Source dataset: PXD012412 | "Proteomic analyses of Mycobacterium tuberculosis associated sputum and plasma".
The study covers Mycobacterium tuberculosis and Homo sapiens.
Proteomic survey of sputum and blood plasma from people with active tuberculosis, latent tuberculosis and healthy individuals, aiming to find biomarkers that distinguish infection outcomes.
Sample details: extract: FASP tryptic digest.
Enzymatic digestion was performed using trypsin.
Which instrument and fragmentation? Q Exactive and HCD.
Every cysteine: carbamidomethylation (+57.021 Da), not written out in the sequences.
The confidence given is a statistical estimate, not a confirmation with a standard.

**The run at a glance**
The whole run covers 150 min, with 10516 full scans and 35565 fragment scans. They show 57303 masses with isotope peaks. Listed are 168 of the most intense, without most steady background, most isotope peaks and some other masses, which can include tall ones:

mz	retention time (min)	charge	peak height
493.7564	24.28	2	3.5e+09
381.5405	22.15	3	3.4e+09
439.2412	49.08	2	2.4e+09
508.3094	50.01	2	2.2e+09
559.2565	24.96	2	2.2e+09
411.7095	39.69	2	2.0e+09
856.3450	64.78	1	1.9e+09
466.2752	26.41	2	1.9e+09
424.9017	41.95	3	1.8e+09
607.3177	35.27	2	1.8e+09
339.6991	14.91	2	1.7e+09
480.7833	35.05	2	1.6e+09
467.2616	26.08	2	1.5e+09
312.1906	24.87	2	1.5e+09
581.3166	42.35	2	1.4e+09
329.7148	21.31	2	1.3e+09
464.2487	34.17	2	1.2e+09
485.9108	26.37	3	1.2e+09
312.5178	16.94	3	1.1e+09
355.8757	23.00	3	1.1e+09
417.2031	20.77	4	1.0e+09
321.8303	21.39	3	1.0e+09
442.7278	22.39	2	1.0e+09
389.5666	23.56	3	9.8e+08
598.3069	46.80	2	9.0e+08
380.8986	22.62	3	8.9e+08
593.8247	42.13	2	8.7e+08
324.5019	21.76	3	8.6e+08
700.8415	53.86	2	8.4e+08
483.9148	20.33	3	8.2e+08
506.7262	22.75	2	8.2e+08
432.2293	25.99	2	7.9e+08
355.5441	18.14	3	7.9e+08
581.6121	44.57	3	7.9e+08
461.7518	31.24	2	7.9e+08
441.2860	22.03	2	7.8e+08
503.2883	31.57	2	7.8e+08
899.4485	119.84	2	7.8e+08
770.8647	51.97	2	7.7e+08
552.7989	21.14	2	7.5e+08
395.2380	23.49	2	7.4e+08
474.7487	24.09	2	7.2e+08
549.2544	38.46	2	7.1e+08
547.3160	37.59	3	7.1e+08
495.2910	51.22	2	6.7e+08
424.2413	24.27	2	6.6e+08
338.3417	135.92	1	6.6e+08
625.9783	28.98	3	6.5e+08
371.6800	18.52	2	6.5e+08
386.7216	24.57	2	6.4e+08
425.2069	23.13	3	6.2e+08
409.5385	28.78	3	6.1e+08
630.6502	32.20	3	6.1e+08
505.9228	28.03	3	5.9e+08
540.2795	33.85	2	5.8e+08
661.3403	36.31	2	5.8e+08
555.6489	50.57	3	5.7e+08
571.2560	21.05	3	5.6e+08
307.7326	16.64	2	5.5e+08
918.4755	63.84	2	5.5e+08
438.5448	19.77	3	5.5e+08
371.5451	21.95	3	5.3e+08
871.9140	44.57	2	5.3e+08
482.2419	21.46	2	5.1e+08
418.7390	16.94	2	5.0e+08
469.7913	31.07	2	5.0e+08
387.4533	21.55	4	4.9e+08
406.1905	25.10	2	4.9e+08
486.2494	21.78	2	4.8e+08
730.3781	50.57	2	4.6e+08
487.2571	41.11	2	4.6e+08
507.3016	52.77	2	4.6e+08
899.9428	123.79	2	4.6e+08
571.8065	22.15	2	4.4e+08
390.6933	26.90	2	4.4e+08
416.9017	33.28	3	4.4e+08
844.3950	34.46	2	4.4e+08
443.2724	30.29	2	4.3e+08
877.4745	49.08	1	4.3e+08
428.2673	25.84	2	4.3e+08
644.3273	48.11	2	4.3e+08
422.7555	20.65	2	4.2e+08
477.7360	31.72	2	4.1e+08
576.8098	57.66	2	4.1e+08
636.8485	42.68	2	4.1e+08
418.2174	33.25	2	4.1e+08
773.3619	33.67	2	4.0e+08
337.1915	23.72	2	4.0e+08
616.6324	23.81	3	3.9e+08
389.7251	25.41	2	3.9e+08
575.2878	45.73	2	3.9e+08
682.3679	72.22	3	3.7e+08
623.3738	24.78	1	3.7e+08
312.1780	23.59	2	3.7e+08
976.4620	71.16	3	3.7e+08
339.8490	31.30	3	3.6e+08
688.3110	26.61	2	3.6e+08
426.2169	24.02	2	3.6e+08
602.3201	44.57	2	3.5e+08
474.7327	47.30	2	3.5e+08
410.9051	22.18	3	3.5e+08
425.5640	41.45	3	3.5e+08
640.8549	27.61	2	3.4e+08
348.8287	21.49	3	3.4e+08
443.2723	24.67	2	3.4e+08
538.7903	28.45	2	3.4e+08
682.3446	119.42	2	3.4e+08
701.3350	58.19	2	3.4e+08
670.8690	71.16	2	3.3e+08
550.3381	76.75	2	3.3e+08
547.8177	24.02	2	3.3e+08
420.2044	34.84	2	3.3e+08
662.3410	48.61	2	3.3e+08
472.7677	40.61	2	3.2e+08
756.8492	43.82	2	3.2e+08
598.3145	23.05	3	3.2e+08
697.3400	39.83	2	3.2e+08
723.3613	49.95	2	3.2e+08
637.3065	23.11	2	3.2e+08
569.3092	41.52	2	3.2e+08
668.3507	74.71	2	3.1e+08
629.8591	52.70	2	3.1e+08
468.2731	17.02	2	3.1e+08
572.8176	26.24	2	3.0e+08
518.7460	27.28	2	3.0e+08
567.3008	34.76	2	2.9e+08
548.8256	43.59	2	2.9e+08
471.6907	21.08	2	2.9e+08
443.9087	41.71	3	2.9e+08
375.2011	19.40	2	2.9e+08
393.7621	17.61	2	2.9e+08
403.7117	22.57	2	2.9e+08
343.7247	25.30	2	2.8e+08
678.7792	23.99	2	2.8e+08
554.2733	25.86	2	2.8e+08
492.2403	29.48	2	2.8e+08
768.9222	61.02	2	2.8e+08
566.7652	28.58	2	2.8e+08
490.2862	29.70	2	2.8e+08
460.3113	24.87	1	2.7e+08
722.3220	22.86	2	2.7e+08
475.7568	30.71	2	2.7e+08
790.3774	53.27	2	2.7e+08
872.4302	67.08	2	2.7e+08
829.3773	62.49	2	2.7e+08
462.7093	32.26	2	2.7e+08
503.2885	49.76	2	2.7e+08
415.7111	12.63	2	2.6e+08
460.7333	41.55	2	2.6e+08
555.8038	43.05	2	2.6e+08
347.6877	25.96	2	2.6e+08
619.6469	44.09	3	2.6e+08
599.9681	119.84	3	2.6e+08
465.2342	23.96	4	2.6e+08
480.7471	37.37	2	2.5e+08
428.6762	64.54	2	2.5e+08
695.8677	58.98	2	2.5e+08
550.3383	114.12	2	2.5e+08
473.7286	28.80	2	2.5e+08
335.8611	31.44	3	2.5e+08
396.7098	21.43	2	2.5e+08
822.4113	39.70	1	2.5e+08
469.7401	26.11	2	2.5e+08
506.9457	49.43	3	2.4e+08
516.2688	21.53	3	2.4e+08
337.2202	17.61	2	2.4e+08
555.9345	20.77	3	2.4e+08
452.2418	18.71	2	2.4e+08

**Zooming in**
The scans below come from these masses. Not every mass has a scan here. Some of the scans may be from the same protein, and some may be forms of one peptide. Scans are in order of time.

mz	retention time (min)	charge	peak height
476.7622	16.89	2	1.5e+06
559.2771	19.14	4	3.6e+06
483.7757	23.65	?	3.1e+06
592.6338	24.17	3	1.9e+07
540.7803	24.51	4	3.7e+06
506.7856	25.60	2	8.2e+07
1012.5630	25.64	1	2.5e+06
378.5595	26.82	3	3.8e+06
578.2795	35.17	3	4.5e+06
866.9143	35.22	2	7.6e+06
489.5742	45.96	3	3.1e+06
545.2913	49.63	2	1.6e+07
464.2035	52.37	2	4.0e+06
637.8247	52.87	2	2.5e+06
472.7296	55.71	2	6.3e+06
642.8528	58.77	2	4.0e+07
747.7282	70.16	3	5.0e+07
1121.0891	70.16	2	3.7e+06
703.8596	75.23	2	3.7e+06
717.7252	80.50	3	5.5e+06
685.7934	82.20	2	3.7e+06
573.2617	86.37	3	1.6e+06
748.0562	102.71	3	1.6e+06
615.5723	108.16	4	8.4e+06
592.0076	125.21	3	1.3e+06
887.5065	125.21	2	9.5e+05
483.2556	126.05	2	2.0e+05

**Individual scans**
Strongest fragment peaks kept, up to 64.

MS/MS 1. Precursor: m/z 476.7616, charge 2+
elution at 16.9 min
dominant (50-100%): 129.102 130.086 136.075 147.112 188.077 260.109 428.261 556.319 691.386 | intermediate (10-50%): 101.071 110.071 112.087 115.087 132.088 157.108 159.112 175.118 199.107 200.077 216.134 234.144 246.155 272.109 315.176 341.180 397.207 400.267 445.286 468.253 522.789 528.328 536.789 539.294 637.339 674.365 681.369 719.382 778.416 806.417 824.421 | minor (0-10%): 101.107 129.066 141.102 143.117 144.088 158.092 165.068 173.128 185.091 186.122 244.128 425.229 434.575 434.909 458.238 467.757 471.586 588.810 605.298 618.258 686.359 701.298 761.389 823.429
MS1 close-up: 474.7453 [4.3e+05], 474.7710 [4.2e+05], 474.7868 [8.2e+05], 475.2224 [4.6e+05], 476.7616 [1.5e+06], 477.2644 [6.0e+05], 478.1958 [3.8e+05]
Peptide call: RASIQYSK
Estimated probability: 99%
Labelled peaks:
immonium Q: 101.071
immonium K: 101.107
immonium R-NH3: 112.087
y1-H2O: 129.102
y1-NH3: 130.086
immonium Y: 136.075
y1: 147.112
y2-H2O: 216.134
y2: 234.144
b3: 315.176
y3: 397.207
a4: 400.267
b4: 428.261
prec-H2O²⁺: 467.757
prec-NH3²⁺: 468.253
b5-NH3: 539.294
b5: 556.319
a6: 691.386
b6: 719.382
a7: 778.416
b7: 806.417

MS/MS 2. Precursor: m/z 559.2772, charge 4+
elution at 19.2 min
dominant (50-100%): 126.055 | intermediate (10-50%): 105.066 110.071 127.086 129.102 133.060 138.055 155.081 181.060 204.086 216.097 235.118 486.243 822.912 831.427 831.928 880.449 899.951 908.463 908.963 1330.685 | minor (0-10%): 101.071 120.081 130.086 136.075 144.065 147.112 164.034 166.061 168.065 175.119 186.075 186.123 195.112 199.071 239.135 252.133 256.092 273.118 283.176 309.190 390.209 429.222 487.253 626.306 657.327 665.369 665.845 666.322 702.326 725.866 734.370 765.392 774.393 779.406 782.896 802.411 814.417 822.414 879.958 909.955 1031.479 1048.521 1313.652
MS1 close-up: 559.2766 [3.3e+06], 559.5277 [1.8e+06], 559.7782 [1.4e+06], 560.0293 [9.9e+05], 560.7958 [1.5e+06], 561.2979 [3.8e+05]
Peptide call: unidentified

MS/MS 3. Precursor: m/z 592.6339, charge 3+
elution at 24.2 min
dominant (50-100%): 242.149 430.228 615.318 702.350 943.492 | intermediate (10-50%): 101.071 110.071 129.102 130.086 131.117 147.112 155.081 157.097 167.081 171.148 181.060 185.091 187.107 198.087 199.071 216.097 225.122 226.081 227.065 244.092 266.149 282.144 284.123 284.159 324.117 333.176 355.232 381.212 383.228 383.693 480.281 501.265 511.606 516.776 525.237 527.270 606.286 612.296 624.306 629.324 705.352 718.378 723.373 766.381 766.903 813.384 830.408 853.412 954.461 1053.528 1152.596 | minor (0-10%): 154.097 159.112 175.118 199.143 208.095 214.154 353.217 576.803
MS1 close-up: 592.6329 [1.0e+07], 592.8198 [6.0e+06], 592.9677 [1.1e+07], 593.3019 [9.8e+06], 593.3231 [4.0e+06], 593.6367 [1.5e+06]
Peptide call: QDPPSVVVTSHQAPGEK
Estimated probability: 99%
Labelled peaks:
a1: 101.071
immonium H: 110.071
y1-H2O: 129.102
y1-NH3: 130.086
y1: 147.112
a2: 216.097
b2-H2O: 226.081
b2-NH3: 227.065
b2: 244.092
int(PSV-H2O): 266.149
int(PPS): 282.144
int(PGE): 284.123
int(PSV): 284.159
b3-NH3: 324.117
y3: 333.176
int(PPSV): 381.212
int(PSVV): 383.228
y7²⁺: 383.693
y4: 430.228
int(PPSVV): 480.281
y5: 501.265
y15³⁺: 511.606
y10²⁺: 527.270
y11²⁺: 576.803
b6-H2O: 606.286
y6-NH3: 612.296
y6: 629.324
b7-H2O: 705.352
y14²⁺: 718.378
y7: 766.381
y15²⁺: 766.903
y8: 853.412
y9: 954.461
y10: 1053.528
y11: 1152.596

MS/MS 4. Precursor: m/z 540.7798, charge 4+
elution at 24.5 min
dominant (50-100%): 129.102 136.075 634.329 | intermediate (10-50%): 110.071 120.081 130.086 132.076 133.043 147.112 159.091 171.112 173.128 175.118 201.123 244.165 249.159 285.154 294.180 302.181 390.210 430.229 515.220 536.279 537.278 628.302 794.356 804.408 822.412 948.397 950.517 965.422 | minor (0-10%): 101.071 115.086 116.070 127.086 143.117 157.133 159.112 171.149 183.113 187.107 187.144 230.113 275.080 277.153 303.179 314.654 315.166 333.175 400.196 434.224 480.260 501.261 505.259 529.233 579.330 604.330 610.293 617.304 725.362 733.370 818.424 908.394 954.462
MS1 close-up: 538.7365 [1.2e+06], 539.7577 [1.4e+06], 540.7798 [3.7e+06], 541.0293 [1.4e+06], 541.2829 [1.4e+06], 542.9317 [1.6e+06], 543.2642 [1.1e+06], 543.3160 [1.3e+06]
Against scan 3, the neutral mass is about 384.21 Da heavier. Shared peaks include that scan's y1, y3, y4, y5 and y9. Moved by the same mass: scan 3's b2 to 628.302 (b5 here).
Peptide call: LDRQDPPSVVVTSHQAPGEK
Estimated probability: 90%
Labelled peaks:
immonium Q: 101.071
immonium H: 110.071
y1-H2O: 129.102
y1-NH3: 130.086
y1: 147.112
a2: 201.123
b5²⁺: 314.654
y6²⁺: 315.166
y3: 333.175
y4: 430.229
y5: 501.261
int(DRQD): 515.220
prec-H2O⁴⁺: 536.279
b5-H2O: 610.293
b5: 628.302
b6: 725.362
b7-H2O: 804.408
b7: 822.412
y9: 954.462

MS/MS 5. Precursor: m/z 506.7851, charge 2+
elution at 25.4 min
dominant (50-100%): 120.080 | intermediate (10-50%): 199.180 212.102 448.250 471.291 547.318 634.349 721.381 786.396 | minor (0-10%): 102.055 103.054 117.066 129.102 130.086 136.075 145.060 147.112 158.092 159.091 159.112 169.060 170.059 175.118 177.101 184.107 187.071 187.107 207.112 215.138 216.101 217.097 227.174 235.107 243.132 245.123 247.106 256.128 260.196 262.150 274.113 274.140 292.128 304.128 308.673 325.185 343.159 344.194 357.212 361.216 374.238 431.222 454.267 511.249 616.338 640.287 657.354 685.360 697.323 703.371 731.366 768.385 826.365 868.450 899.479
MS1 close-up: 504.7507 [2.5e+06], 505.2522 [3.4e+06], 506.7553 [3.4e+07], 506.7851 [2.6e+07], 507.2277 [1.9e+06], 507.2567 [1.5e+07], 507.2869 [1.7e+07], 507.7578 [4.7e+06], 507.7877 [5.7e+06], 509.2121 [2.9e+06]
Peptide call: IIEGEPNLK
Estimated probability: 99%
Labelled peaks:
immonium E: 102.055
y1-H2O: 129.102
y1-NH3: 130.086
y1: 147.112
a2: 199.180
b2: 227.174
y2: 260.196
int(PNL): 325.185
y3-NH3: 357.212
y3: 374.238
y4-NH3: 454.267
y4: 471.291
y6: 657.354
y7-H2O: 768.385
y7: 786.396
y8: 899.479

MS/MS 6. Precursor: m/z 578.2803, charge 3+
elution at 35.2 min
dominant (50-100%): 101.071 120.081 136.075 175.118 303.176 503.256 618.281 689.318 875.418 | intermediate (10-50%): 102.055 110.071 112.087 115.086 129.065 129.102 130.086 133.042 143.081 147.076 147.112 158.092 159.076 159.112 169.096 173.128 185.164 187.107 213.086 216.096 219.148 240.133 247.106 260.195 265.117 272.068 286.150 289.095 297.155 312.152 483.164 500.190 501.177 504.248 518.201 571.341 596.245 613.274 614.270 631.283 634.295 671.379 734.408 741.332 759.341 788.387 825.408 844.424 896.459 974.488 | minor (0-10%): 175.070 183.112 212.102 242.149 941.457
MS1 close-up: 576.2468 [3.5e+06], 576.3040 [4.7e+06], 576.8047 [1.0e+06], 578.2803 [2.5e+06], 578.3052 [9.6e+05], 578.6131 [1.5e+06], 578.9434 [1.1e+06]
Peptide call: QCQTLQVSVADAEQR
Estimated probability: 99%
Labelled peaks:
a1: 101.071
immonium E: 102.055
immonium R-NH3: 112.087
immonium C(cam): 133.042
y1-NH3: 158.092
int(VS-CO): 159.112
int(VS-H2O): 169.096
y1: 175.118
int(VS): 187.107
int(LQ): 242.149
b2-NH3: 272.068
y2-NH3: 286.150
b2: 289.095
y2: 303.176
b4-H2O: 500.190
b4-NH3: 501.177
y4: 503.256
b4: 518.201
b5-H2O: 613.274
y5: 618.281
b5: 631.283
y6: 689.318
b6-H2O: 741.332
b6: 759.341
y7: 788.387
y8: 875.418
y9: 974.488

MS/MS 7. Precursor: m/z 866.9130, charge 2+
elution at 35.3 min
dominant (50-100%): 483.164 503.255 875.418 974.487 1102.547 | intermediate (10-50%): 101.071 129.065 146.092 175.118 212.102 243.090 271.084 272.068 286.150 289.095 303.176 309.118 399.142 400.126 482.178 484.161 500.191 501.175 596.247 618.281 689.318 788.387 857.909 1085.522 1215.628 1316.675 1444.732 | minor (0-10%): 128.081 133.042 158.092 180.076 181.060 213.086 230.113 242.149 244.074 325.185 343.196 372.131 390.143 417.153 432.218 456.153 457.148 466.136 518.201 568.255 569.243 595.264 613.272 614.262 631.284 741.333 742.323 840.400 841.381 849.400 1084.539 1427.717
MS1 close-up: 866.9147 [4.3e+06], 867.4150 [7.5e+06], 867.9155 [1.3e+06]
The same neutral mass as scan 6, in a different charge state and at about the same time. Recurring here: scan 6's y1, y2, y4, y5, y6, y7, y8 and y9.
Peptide call: QCQTLQVSVADAEQR
Estimated probability: 99%
Labelled peaks:
a1: 101.071
immonium C(cam): 133.042
y1-NH3: 158.092
y1: 175.118
int(QT-H2O): 212.102
int(QT): 230.113
int(LQ): 242.149
b2-H2O: 271.084
b2-NH3: 272.068
y2-NH3: 286.150
b2: 289.095
y2: 303.176
int(QTL-H2O): 325.185
int(QTL): 343.196
int(CQT-H2O): 372.131
int(CQT): 390.143
b3-H2O: 399.142
b3-NH3: 400.126
b3: 417.153
y3: 432.218
b4-H2O: 500.191
b4-NH3: 501.175
y4: 503.255
b4: 518.201
b5-H2O: 613.272
b5-NH3: 614.262
y5: 618.281
b5: 631.284
y6: 689.318
b6-H2O: 741.333
b6-NH3: 742.323
y7: 788.387
b7-H2O: 840.400
b7-NH3: 841.381
prec-H2O²⁺: 857.909
y8: 875.418
y9: 974.487
y10-H2O: 1084.539
y10-NH3: 1085.522
y10: 1102.547
y11: 1215.628
y12: 1316.675
y13-NH3: 1427.717
y13: 1444.732

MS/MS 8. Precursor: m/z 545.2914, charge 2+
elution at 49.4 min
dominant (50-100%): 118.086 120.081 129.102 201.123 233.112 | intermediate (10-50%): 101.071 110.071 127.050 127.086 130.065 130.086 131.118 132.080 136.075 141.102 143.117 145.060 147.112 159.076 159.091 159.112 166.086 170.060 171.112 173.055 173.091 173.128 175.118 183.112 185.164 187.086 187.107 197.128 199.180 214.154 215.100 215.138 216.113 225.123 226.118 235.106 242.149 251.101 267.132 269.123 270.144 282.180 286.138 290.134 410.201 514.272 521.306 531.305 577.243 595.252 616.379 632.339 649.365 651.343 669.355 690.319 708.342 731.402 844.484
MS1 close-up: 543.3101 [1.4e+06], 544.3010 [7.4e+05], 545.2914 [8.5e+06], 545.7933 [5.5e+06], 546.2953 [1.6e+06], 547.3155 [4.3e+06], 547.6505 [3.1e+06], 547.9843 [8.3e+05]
Peptide call: LQGTTSVLGDV
Estimated probability: 65%
Labelled peaks:
immonium Q: 101.071
y1: 118.086
a2: 214.154
y2-H2O: 215.100
b2-NH3: 225.123
y2: 233.112
b2: 242.149
y3: 290.134
b7-H2O: 669.355

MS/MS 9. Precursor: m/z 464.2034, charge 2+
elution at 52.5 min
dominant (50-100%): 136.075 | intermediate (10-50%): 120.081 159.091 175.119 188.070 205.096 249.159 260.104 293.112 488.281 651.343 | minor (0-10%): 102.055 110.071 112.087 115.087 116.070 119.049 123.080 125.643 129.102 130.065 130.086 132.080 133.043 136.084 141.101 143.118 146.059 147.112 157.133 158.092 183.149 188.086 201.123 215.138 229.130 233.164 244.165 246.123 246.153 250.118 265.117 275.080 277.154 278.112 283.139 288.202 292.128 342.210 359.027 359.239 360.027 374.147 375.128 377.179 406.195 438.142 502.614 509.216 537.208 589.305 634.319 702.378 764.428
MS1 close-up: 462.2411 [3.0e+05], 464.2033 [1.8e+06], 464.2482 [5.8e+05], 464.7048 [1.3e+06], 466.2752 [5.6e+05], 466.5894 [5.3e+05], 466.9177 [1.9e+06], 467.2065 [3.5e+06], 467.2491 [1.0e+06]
Peptide call: VCNYVSW
Estimated probability: 50%
Labelled peaks:
immonium C(cam): 133.043
immonium Y: 136.075
immonium W: 159.091
y1: 205.096
b2: 260.104
y2: 292.128
b3: 374.147
int(NYV): 377.179
int(CNY): 438.142
a4: 509.216
b4: 537.208

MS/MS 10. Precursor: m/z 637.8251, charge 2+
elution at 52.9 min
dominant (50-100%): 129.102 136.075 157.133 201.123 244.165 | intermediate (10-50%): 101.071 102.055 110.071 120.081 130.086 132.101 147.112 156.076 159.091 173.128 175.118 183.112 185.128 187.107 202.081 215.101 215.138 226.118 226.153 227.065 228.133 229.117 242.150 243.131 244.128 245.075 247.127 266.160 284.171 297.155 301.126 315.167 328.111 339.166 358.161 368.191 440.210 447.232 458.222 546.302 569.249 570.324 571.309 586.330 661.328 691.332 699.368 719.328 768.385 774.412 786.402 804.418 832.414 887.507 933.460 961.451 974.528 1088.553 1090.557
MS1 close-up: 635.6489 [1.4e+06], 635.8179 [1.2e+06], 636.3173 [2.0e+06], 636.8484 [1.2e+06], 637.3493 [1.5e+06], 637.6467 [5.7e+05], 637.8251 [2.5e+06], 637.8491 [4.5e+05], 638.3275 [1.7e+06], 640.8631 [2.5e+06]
Peptide call: VDKDLQSLEDI
Estimated probability: 99%
Labelled peaks:
immonium Q: 101.071
immonium E: 102.055
y1: 132.101
a2: 187.107
b2: 215.101
y2-H2O: 229.117
y2: 247.127
y3-H2O: 358.161
b4-H2O: 440.210
b4: 458.222
b5: 571.309
b6: 699.368
b7-H2O: 768.385
b7: 786.402

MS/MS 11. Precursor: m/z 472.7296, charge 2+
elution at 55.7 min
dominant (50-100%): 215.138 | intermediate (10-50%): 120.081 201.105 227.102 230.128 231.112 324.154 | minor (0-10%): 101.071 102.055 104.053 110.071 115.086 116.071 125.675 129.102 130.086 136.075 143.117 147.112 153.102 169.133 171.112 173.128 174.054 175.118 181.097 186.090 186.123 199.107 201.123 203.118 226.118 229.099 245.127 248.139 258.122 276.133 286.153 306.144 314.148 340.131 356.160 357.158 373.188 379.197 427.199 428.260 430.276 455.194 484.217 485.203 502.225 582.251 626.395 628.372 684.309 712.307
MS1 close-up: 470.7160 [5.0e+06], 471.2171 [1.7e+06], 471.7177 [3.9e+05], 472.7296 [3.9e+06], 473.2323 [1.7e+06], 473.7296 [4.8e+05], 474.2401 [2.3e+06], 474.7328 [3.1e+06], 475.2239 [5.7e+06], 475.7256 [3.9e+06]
Peptide call: QFPEPMPV
Estimated probability: 90%
Labelled peaks:
a1: 101.071
immonium E: 102.055
immonium M: 104.053
immonium F: 120.081
int(PE-CO): 199.107
int(PM-CO): 201.105
y2: 215.138
int(PE): 227.102
int(PM): 229.099
int(FP): 245.127
a2: 248.139
b2-H2O: 258.122
b2: 276.133
int(PEP-H2O): 306.144
int(PEP): 324.154
b3-NH3: 356.160
b3: 373.188
int(PEPM): 455.194
b4-H2O: 484.217
b4-NH3: 485.203
b4: 502.225
b5-NH3: 582.251
b6-H2O: 712.307

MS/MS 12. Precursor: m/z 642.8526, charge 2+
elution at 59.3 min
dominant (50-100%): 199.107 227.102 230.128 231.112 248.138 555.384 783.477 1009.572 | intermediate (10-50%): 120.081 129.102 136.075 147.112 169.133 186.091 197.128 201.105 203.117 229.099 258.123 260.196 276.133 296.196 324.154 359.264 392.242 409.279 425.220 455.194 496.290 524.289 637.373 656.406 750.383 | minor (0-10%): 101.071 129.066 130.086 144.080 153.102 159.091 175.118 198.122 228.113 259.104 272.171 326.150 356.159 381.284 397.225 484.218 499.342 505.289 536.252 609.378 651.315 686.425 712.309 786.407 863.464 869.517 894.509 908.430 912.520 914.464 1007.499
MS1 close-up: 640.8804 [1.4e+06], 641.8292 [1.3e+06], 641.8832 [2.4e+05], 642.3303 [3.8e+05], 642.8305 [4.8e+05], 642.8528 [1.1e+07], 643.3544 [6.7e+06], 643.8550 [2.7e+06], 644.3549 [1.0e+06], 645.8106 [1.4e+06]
Peptide call: QFPEPMPVVLK
Estimated probability: 99%
Labelled peaks:
a1: 101.071
immonium F: 120.081
y1-H2O: 129.102
y1-NH3: 130.086
y1: 147.112
int(PV-CO): 169.133
int(PV): 197.128
int(PE-CO): 199.107
int(PM-CO): 201.105
int(PE): 227.102
int(PM): 229.099
a2: 248.138
b2-H2O: 258.123
b2-NH3: 259.104
y2: 260.196
b2: 276.133
int(PVV): 296.196
int(PEP): 324.154
int(PMP): 326.150
b3-NH3: 356.159
y3: 359.264
y7²⁺: 392.242
int(PVVL): 409.279
int(PMPV): 425.220
int(PEPM): 455.194
b4-H2O: 484.218
y9²⁺: 505.289
int(PMPVV): 524.289
y5: 555.384
int(PMPVVL): 637.373
int(PEPMPV): 651.315
y6: 686.425
b6-H2O: 712.309
y7: 783.477
y8-H2O: 894.509
b8-H2O: 908.430
y8: 912.520
b9-H2O: 1007.499
y9: 1009.572

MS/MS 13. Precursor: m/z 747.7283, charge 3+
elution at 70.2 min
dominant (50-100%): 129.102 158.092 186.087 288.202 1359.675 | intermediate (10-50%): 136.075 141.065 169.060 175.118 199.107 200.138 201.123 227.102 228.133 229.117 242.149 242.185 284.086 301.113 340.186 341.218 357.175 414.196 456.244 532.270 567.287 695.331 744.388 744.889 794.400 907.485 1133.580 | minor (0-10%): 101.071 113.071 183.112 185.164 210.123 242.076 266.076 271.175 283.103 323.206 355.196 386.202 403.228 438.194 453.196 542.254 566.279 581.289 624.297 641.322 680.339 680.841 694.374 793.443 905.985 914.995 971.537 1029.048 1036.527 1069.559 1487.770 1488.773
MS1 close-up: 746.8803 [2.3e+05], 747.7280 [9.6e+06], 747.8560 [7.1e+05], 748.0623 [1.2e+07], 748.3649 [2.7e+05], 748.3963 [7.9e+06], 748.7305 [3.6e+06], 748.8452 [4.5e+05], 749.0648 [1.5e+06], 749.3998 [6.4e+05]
Peptide call: NADLQVLKPEPELVYEDLR
Estimated probability: 99%
Labelled peaks:
immonium Q: 101.071
immonium Y: 136.075
a2: 158.092
b2-NH3: 169.060
y1: 175.118
b2: 186.087
int(PE-CO): 199.107
int(QV-CO): 200.138
int(DL-CO): 201.123
int(PE): 227.102
int(QV): 228.133
int(DL): 229.117
int(LQ): 242.149
int(LK): 242.185
y2-NH3: 271.175
b3-H2O: 283.103
b3-NH3: 284.086
y2: 288.202
b3: 301.113
int(PEL): 340.186
int(LQV): 341.218
int(KPE): 355.196
int(DLQ): 357.175
y3-NH3: 386.202
y3: 403.228
b4: 414.196
int(PEPE): 453.196
int(DLQV): 456.244
y4: 532.270
b5: 542.254
int(PEPEL): 566.279
b6-NH3: 624.297
b6: 641.322
y11²⁺: 680.339
y11²⁺ M+1: 680.841
y5: 695.331
y12²⁺: 744.388
y12²⁺ M+1: 744.889
y6: 794.400
y15-NH3²⁺: 905.985
y7: 907.485
y8: 1036.527
y9: 1133.580
y11: 1359.675
y12: 1487.770
y12 M+1: 1488.773

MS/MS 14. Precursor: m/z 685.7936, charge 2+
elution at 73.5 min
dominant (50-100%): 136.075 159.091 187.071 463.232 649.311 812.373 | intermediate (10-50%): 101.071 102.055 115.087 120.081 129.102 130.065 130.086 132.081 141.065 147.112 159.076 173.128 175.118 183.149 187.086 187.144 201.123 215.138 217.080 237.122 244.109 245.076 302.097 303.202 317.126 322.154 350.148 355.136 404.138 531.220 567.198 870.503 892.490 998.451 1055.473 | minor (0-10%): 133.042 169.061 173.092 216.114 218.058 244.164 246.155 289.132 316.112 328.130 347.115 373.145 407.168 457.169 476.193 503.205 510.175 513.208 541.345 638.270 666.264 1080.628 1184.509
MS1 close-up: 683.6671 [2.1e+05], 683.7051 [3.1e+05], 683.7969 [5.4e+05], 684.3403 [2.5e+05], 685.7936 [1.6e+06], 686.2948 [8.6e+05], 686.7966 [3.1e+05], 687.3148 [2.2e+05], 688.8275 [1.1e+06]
Peptide call: ADEGWYWCGVK
Estimated probability: 99%
Labelled peaks:
immonium E: 102.055
y1-H2O: 129.102
y1-NH3: 130.086
immonium C(cam): 133.042
immonium Y: 136.075
y1: 147.112
a2: 159.076
immonium W: 159.091
b2-H2O: 169.061
b2: 187.071
int(GW-CO): 216.114
int(DE-CO): 217.080
int(CG): 218.058
int(GW): 244.109
int(DE): 245.076
int(DEG): 302.097
y3: 303.202
b3: 316.112
int(CGV): 317.126
int(WY-CO): 322.154
int(WC): 347.115
int(WY): 350.148
int(WCG): 404.138
int(GWY): 407.168
y4: 463.232
int(WCGV): 503.205
int(YWC): 510.175
int(YWCG): 567.198
y5: 649.311
y6: 812.373
y7: 998.451
y8: 1055.473
y9: 1184.509

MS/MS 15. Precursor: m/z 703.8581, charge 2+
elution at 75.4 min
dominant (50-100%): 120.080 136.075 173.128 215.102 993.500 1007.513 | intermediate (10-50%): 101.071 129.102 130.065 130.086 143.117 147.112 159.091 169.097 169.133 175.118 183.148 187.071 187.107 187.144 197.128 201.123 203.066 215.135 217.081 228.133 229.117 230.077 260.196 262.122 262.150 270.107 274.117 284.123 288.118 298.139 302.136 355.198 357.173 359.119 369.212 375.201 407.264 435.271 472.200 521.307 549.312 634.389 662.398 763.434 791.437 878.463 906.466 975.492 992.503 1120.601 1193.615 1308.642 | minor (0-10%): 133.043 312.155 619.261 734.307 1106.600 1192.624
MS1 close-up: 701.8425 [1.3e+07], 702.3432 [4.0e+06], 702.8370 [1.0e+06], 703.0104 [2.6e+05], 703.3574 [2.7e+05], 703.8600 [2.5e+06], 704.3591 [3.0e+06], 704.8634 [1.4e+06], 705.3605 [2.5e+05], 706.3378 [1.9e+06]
Peptide call: VDSLNDEINFLK
Estimated probability: 99%
Labelled peaks:
immonium F: 120.080
y1-H2O: 129.102
y1-NH3: 130.086
y1: 147.112
a2: 187.107
b2: 215.102
y2: 260.196
b3-H2O: 284.123
b3: 302.136
int(NDE): 359.119
int(INF): 375.201
y3: 407.264
int(LNDE): 472.200
y4: 521.307
y5: 634.389
y6: 763.434
y7: 878.463
y8: 992.503
y10: 1192.624

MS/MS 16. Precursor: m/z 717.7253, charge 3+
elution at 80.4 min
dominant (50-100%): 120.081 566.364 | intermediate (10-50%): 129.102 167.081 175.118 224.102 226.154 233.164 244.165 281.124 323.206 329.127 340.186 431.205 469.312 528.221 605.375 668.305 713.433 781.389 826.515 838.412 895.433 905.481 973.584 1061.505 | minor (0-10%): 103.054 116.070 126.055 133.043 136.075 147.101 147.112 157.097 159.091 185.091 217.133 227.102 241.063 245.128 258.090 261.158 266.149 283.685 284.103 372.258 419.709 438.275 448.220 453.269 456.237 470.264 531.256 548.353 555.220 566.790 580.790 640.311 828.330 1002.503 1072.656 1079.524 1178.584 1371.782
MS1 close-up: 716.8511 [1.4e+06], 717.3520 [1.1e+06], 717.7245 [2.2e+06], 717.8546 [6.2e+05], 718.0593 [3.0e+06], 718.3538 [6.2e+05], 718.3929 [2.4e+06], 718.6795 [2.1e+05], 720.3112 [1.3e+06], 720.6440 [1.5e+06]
Peptide call: CPAPELLGGPSVFLFPPKPK
Estimated probability: 95%
Labelled peaks:
immonium F: 120.081
y1-H2O: 129.102
a1: 133.043
y1: 147.112
int(PS-CO): 157.097
int(PS-H2O): 167.081
int(PS): 185.091
int(FP-CO): 217.133
y2-H2O: 226.154
int(PE): 227.102
int(FL-CO): 233.164
y2: 244.165
int(FP): 245.128
b2: 258.090
int(FL): 261.158
int(PAP): 266.149
y5²⁺: 283.685
int(PPK): 323.206
b3: 329.127
int(PEL): 340.186
y3: 372.258
int(PELL): 453.269
y4: 469.312
b5: 555.220
y5: 566.364
a6: 640.311
b6: 668.305
y6: 713.433
b7: 781.389
y7: 826.515
b8: 838.412
b9: 895.433
y8: 973.584
b11-H2O: 1061.505
y9: 1072.656
b11: 1079.524
b12: 1178.584

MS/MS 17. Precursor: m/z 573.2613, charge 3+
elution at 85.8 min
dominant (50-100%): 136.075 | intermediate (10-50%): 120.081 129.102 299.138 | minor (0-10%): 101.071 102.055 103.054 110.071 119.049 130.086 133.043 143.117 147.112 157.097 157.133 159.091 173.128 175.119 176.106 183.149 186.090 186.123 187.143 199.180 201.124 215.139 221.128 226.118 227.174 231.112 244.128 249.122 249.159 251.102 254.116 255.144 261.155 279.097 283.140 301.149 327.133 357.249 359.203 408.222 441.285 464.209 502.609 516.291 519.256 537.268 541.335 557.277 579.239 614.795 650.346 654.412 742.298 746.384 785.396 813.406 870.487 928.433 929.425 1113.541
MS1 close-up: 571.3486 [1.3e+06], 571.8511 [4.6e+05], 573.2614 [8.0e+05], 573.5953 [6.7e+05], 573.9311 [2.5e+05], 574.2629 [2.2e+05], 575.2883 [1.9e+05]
Peptide call: YYYDGKDYIEFNK
Estimated probability: 99%
Labelled peaks:
immonium E: 102.055
immonium F: 120.081
y1-H2O: 129.102
y1-NH3: 130.086
immonium Y: 136.075
y1: 147.112
int(GK): 186.123
y2-NH3: 244.128
int(YD-CO): 251.102
y2: 261.155
int(YD): 279.097
a2: 299.138
int(DGK): 301.149
b2: 327.133
y3: 408.222
int(YDGK): 464.209
y4-H2O: 519.256
y4: 537.268
y9²⁺: 557.277
y10²⁺: 614.795
y5: 650.346
y6: 813.406
y7: 928.433
y9: 1113.541

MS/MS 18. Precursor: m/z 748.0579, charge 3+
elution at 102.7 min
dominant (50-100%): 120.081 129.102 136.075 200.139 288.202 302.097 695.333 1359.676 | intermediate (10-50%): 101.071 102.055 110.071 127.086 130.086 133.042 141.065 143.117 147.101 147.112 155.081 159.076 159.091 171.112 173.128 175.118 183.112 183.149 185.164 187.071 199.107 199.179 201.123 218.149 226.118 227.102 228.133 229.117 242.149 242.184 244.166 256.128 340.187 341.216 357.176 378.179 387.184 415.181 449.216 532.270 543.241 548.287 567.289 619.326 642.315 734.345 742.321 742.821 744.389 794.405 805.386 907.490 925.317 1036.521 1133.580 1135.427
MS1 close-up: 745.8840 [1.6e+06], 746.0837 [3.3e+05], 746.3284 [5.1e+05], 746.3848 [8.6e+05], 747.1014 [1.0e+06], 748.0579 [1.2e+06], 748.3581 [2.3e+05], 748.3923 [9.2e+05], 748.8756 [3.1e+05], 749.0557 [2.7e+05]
Compared with scan 13, this peptide measures about 0.99 Da heavier. Recurring here: scan 13's y4, y5, y6, y7, y8, y9, y11 and y12²⁺. Moved by the same mass: that scan's b2 to 187.071, b3 to 302.097, b4 to 415.181, b5 to 543.241, b6 to 642.315.
Peptide call: N(deam)ADLQVLKPEPELVYEDLR
Estimated probability: 98%
Labelled peaks:
immonium Q: 101.071
immonium E: 102.055
immonium Y: 136.075
a2: 159.076
y1: 175.118
b2: 187.071
y2: 288.202
b3: 302.097
int(PEL): 340.187
int(LQV): 341.216
int(DLQ): 357.176
a4: 387.184
b4: 415.181
y4: 532.270
b5: 543.241
y9²⁺: 567.289
b6: 642.315
y5: 695.333
y12²⁺: 744.389
y6: 794.405
y7: 907.490
y8: 1036.521
y9: 1133.580
y11: 1359.676

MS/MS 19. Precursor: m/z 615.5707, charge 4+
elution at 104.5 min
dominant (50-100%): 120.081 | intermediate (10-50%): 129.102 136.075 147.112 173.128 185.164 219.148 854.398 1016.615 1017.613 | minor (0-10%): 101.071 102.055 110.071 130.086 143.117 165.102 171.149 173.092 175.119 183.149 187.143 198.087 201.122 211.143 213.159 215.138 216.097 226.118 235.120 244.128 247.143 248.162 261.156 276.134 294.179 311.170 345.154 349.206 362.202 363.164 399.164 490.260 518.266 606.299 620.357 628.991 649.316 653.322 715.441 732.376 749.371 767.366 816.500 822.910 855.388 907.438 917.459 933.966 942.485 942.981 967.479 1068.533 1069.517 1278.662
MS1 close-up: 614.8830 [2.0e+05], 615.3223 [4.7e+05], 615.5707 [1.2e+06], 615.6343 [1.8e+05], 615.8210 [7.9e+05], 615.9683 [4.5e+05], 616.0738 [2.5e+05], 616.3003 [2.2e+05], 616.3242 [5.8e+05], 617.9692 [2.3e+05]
Peptide call: VFQSLPHENKPLTLSNYQTNK selected as M+1
Estimated probability: 85%
Labelled peaks:
immonium Q: 101.071
immonium E: 102.055
immonium H: 110.071
immonium F: 120.081
y1-H2O: 129.102
y1-NH3: 130.086
immonium Y: 136.075
y1: 147.112
y3-NH3²⁺: 173.092
int(SL-CO): 173.128
int(LP-CO): 183.149
int(LT-CO): 187.143
int(QS-H2O): 198.087
int(SL): 201.122
int(LP): 211.143
int(LT): 215.138
int(QS): 216.097
a2: 219.148
int(PH): 235.120
y2-NH3: 244.128
b2: 247.143
y2: 261.156
int(FQ): 276.134
int(FQS-H2O): 345.154
y3: 362.202
int(FQS): 363.164
y4: 490.260
int(PHENK): 606.299
y5: 653.322
y6: 767.366
y7: 854.398
y16-NH3²⁺: 933.966
y16²⁺: 942.485
y16²⁺ M+1: 942.981
y8: 967.479
y9: 1068.533
y11: 1278.662

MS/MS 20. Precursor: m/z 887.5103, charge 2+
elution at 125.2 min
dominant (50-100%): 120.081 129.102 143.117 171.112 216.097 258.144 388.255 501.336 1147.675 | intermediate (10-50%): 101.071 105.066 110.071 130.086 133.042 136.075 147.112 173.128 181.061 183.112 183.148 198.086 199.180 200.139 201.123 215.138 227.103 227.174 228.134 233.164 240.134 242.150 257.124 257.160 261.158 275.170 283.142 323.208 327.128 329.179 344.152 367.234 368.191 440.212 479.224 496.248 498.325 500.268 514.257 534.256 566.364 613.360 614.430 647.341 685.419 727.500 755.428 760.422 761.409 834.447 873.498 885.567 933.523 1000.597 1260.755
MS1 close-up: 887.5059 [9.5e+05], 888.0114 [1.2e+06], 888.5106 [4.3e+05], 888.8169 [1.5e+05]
Peptide call: GLSQQLFDSALLLLQK
Estimated probability: 99%
Labelled peaks:
immonium Q: 101.071
immonium F: 120.081
y1-H2O: 129.102
y1-NH3: 130.086
a2: 143.117
y1: 147.112
b2: 171.112
int(LS-CO): 173.128
int(LS-H2O): 183.112
int(SQ-H2O): 198.086
int(LL-CO): 199.180
int(LS): 201.123
int(SQ): 216.097
int(LL): 227.174
int(LF-CO): 233.164
b3-H2O: 240.134
int(QL): 242.150
int(QQ): 257.124
y2-H2O: 257.160
b3: 258.144
int(LF): 261.158
y2: 275.170
int(LSQ): 329.179
b4-H2O: 368.191
y3: 388.255
b5-H2O: 496.248
y4: 501.336
b5: 514.257
y5: 614.430
y6: 727.500
y8: 885.567
y9: 1000.597
y10: 1147.675
y11: 1260.755

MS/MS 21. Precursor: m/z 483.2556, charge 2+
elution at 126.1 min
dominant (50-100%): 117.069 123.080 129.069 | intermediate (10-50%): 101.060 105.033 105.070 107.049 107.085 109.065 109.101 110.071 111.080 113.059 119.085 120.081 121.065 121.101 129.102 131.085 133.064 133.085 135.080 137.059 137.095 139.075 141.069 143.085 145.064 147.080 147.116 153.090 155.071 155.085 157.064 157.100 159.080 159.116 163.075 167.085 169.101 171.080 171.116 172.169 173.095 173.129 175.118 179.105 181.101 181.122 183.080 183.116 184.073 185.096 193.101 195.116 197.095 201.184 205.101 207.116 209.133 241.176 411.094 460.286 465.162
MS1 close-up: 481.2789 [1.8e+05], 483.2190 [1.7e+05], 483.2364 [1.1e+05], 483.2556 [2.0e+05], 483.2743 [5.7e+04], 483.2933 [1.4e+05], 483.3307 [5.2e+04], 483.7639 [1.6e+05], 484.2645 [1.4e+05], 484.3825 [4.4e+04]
Peptide call: unassigned

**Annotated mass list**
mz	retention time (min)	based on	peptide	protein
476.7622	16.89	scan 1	RASIQYSK	BST1
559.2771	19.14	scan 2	unknown	-
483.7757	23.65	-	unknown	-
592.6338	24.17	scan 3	QDPPSVVVTSHQAPGEK	AZGP1
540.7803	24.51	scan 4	LDRQDPPSVVVTSHQAPGEK	AZGP1
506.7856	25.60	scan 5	IIEGEPNLK	PIGR
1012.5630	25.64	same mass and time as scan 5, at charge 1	IIEGEPNLK	PIGR
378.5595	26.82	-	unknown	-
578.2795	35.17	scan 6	QCQTLQVSVADAEQR	KRT4 (or a close relative), a contaminant
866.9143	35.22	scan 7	QCQTLQVSVADAEQR	KRT4 (or a close relative), a contaminant
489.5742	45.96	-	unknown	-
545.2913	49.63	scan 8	LQGTTSVLGDV (uncertain)	BPIFB2, if the peptide is right
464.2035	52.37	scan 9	VCNYVSW (uncertain)	PRSS1 of Bos taurus, a contaminant, if the peptide is right
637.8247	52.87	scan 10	VDKDLQSLEDI	FGG
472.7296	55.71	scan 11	QFPEPMPV	BPIFB2
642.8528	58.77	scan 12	QFPEPMPVVLK	BPIFB2
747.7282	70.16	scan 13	NADLQVLKPEPELVYEDLR	PIGR
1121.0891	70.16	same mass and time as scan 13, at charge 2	NADLQVLKPEPELVYEDLR	PIGR
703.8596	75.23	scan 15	VDSLNDEINFLK	KRT4 (or a close relative), a contaminant
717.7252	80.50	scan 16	CPAPELLGGPSVFLFPPKPK	Immunoglobulin gamma-1 heavy chain (P0DOX5) (or a close relative)
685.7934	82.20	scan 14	ADEGWYWCGVK	PIGR
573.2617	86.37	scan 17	YYYDGKDYIEFNK	AZGP1
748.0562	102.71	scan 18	N(deam)ADLQVLKPEPELVYEDLR	PIGR
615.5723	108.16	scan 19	VFQSLPHENKPLTLSNYQTNK selected as M+1	CSTB
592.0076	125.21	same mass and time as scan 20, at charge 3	GLSQQLFDSALLLLQK	BPIFB2
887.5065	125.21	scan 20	GLSQQLFDSALLLLQK	BPIFB2
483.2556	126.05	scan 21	unknown	-

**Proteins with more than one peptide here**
- Scans 3, 4 and 17: 3 peptides of Zinc-alpha-2-glycoprotein (AZGP1, P25311). These scans cover residues 137-149 and 201-220 of its 298 residues.
- Scans 5, 13, 14 and 18: 3 peptides of Polymeric immunoglobulin receptor (PIGR, P01833). These scans cover residues 232-250, 457-465 and 537-547 of its 764 residues.
- Scans 6, 7 and 15: 2 peptides of Keratin, type II cytoskeletal 4 (KRT4, P19013), a common contaminant. These scans cover residues 262-273 and 375-389 of its 520 residues.
- Scans 11, 12 and 20: 3 peptides of BPI fold-containing family B member 2 (BPIFB2, Q8N4F0). These scans cover residues 258-273 and 307-317 of its 458 residues. Scan 8 may belong here too.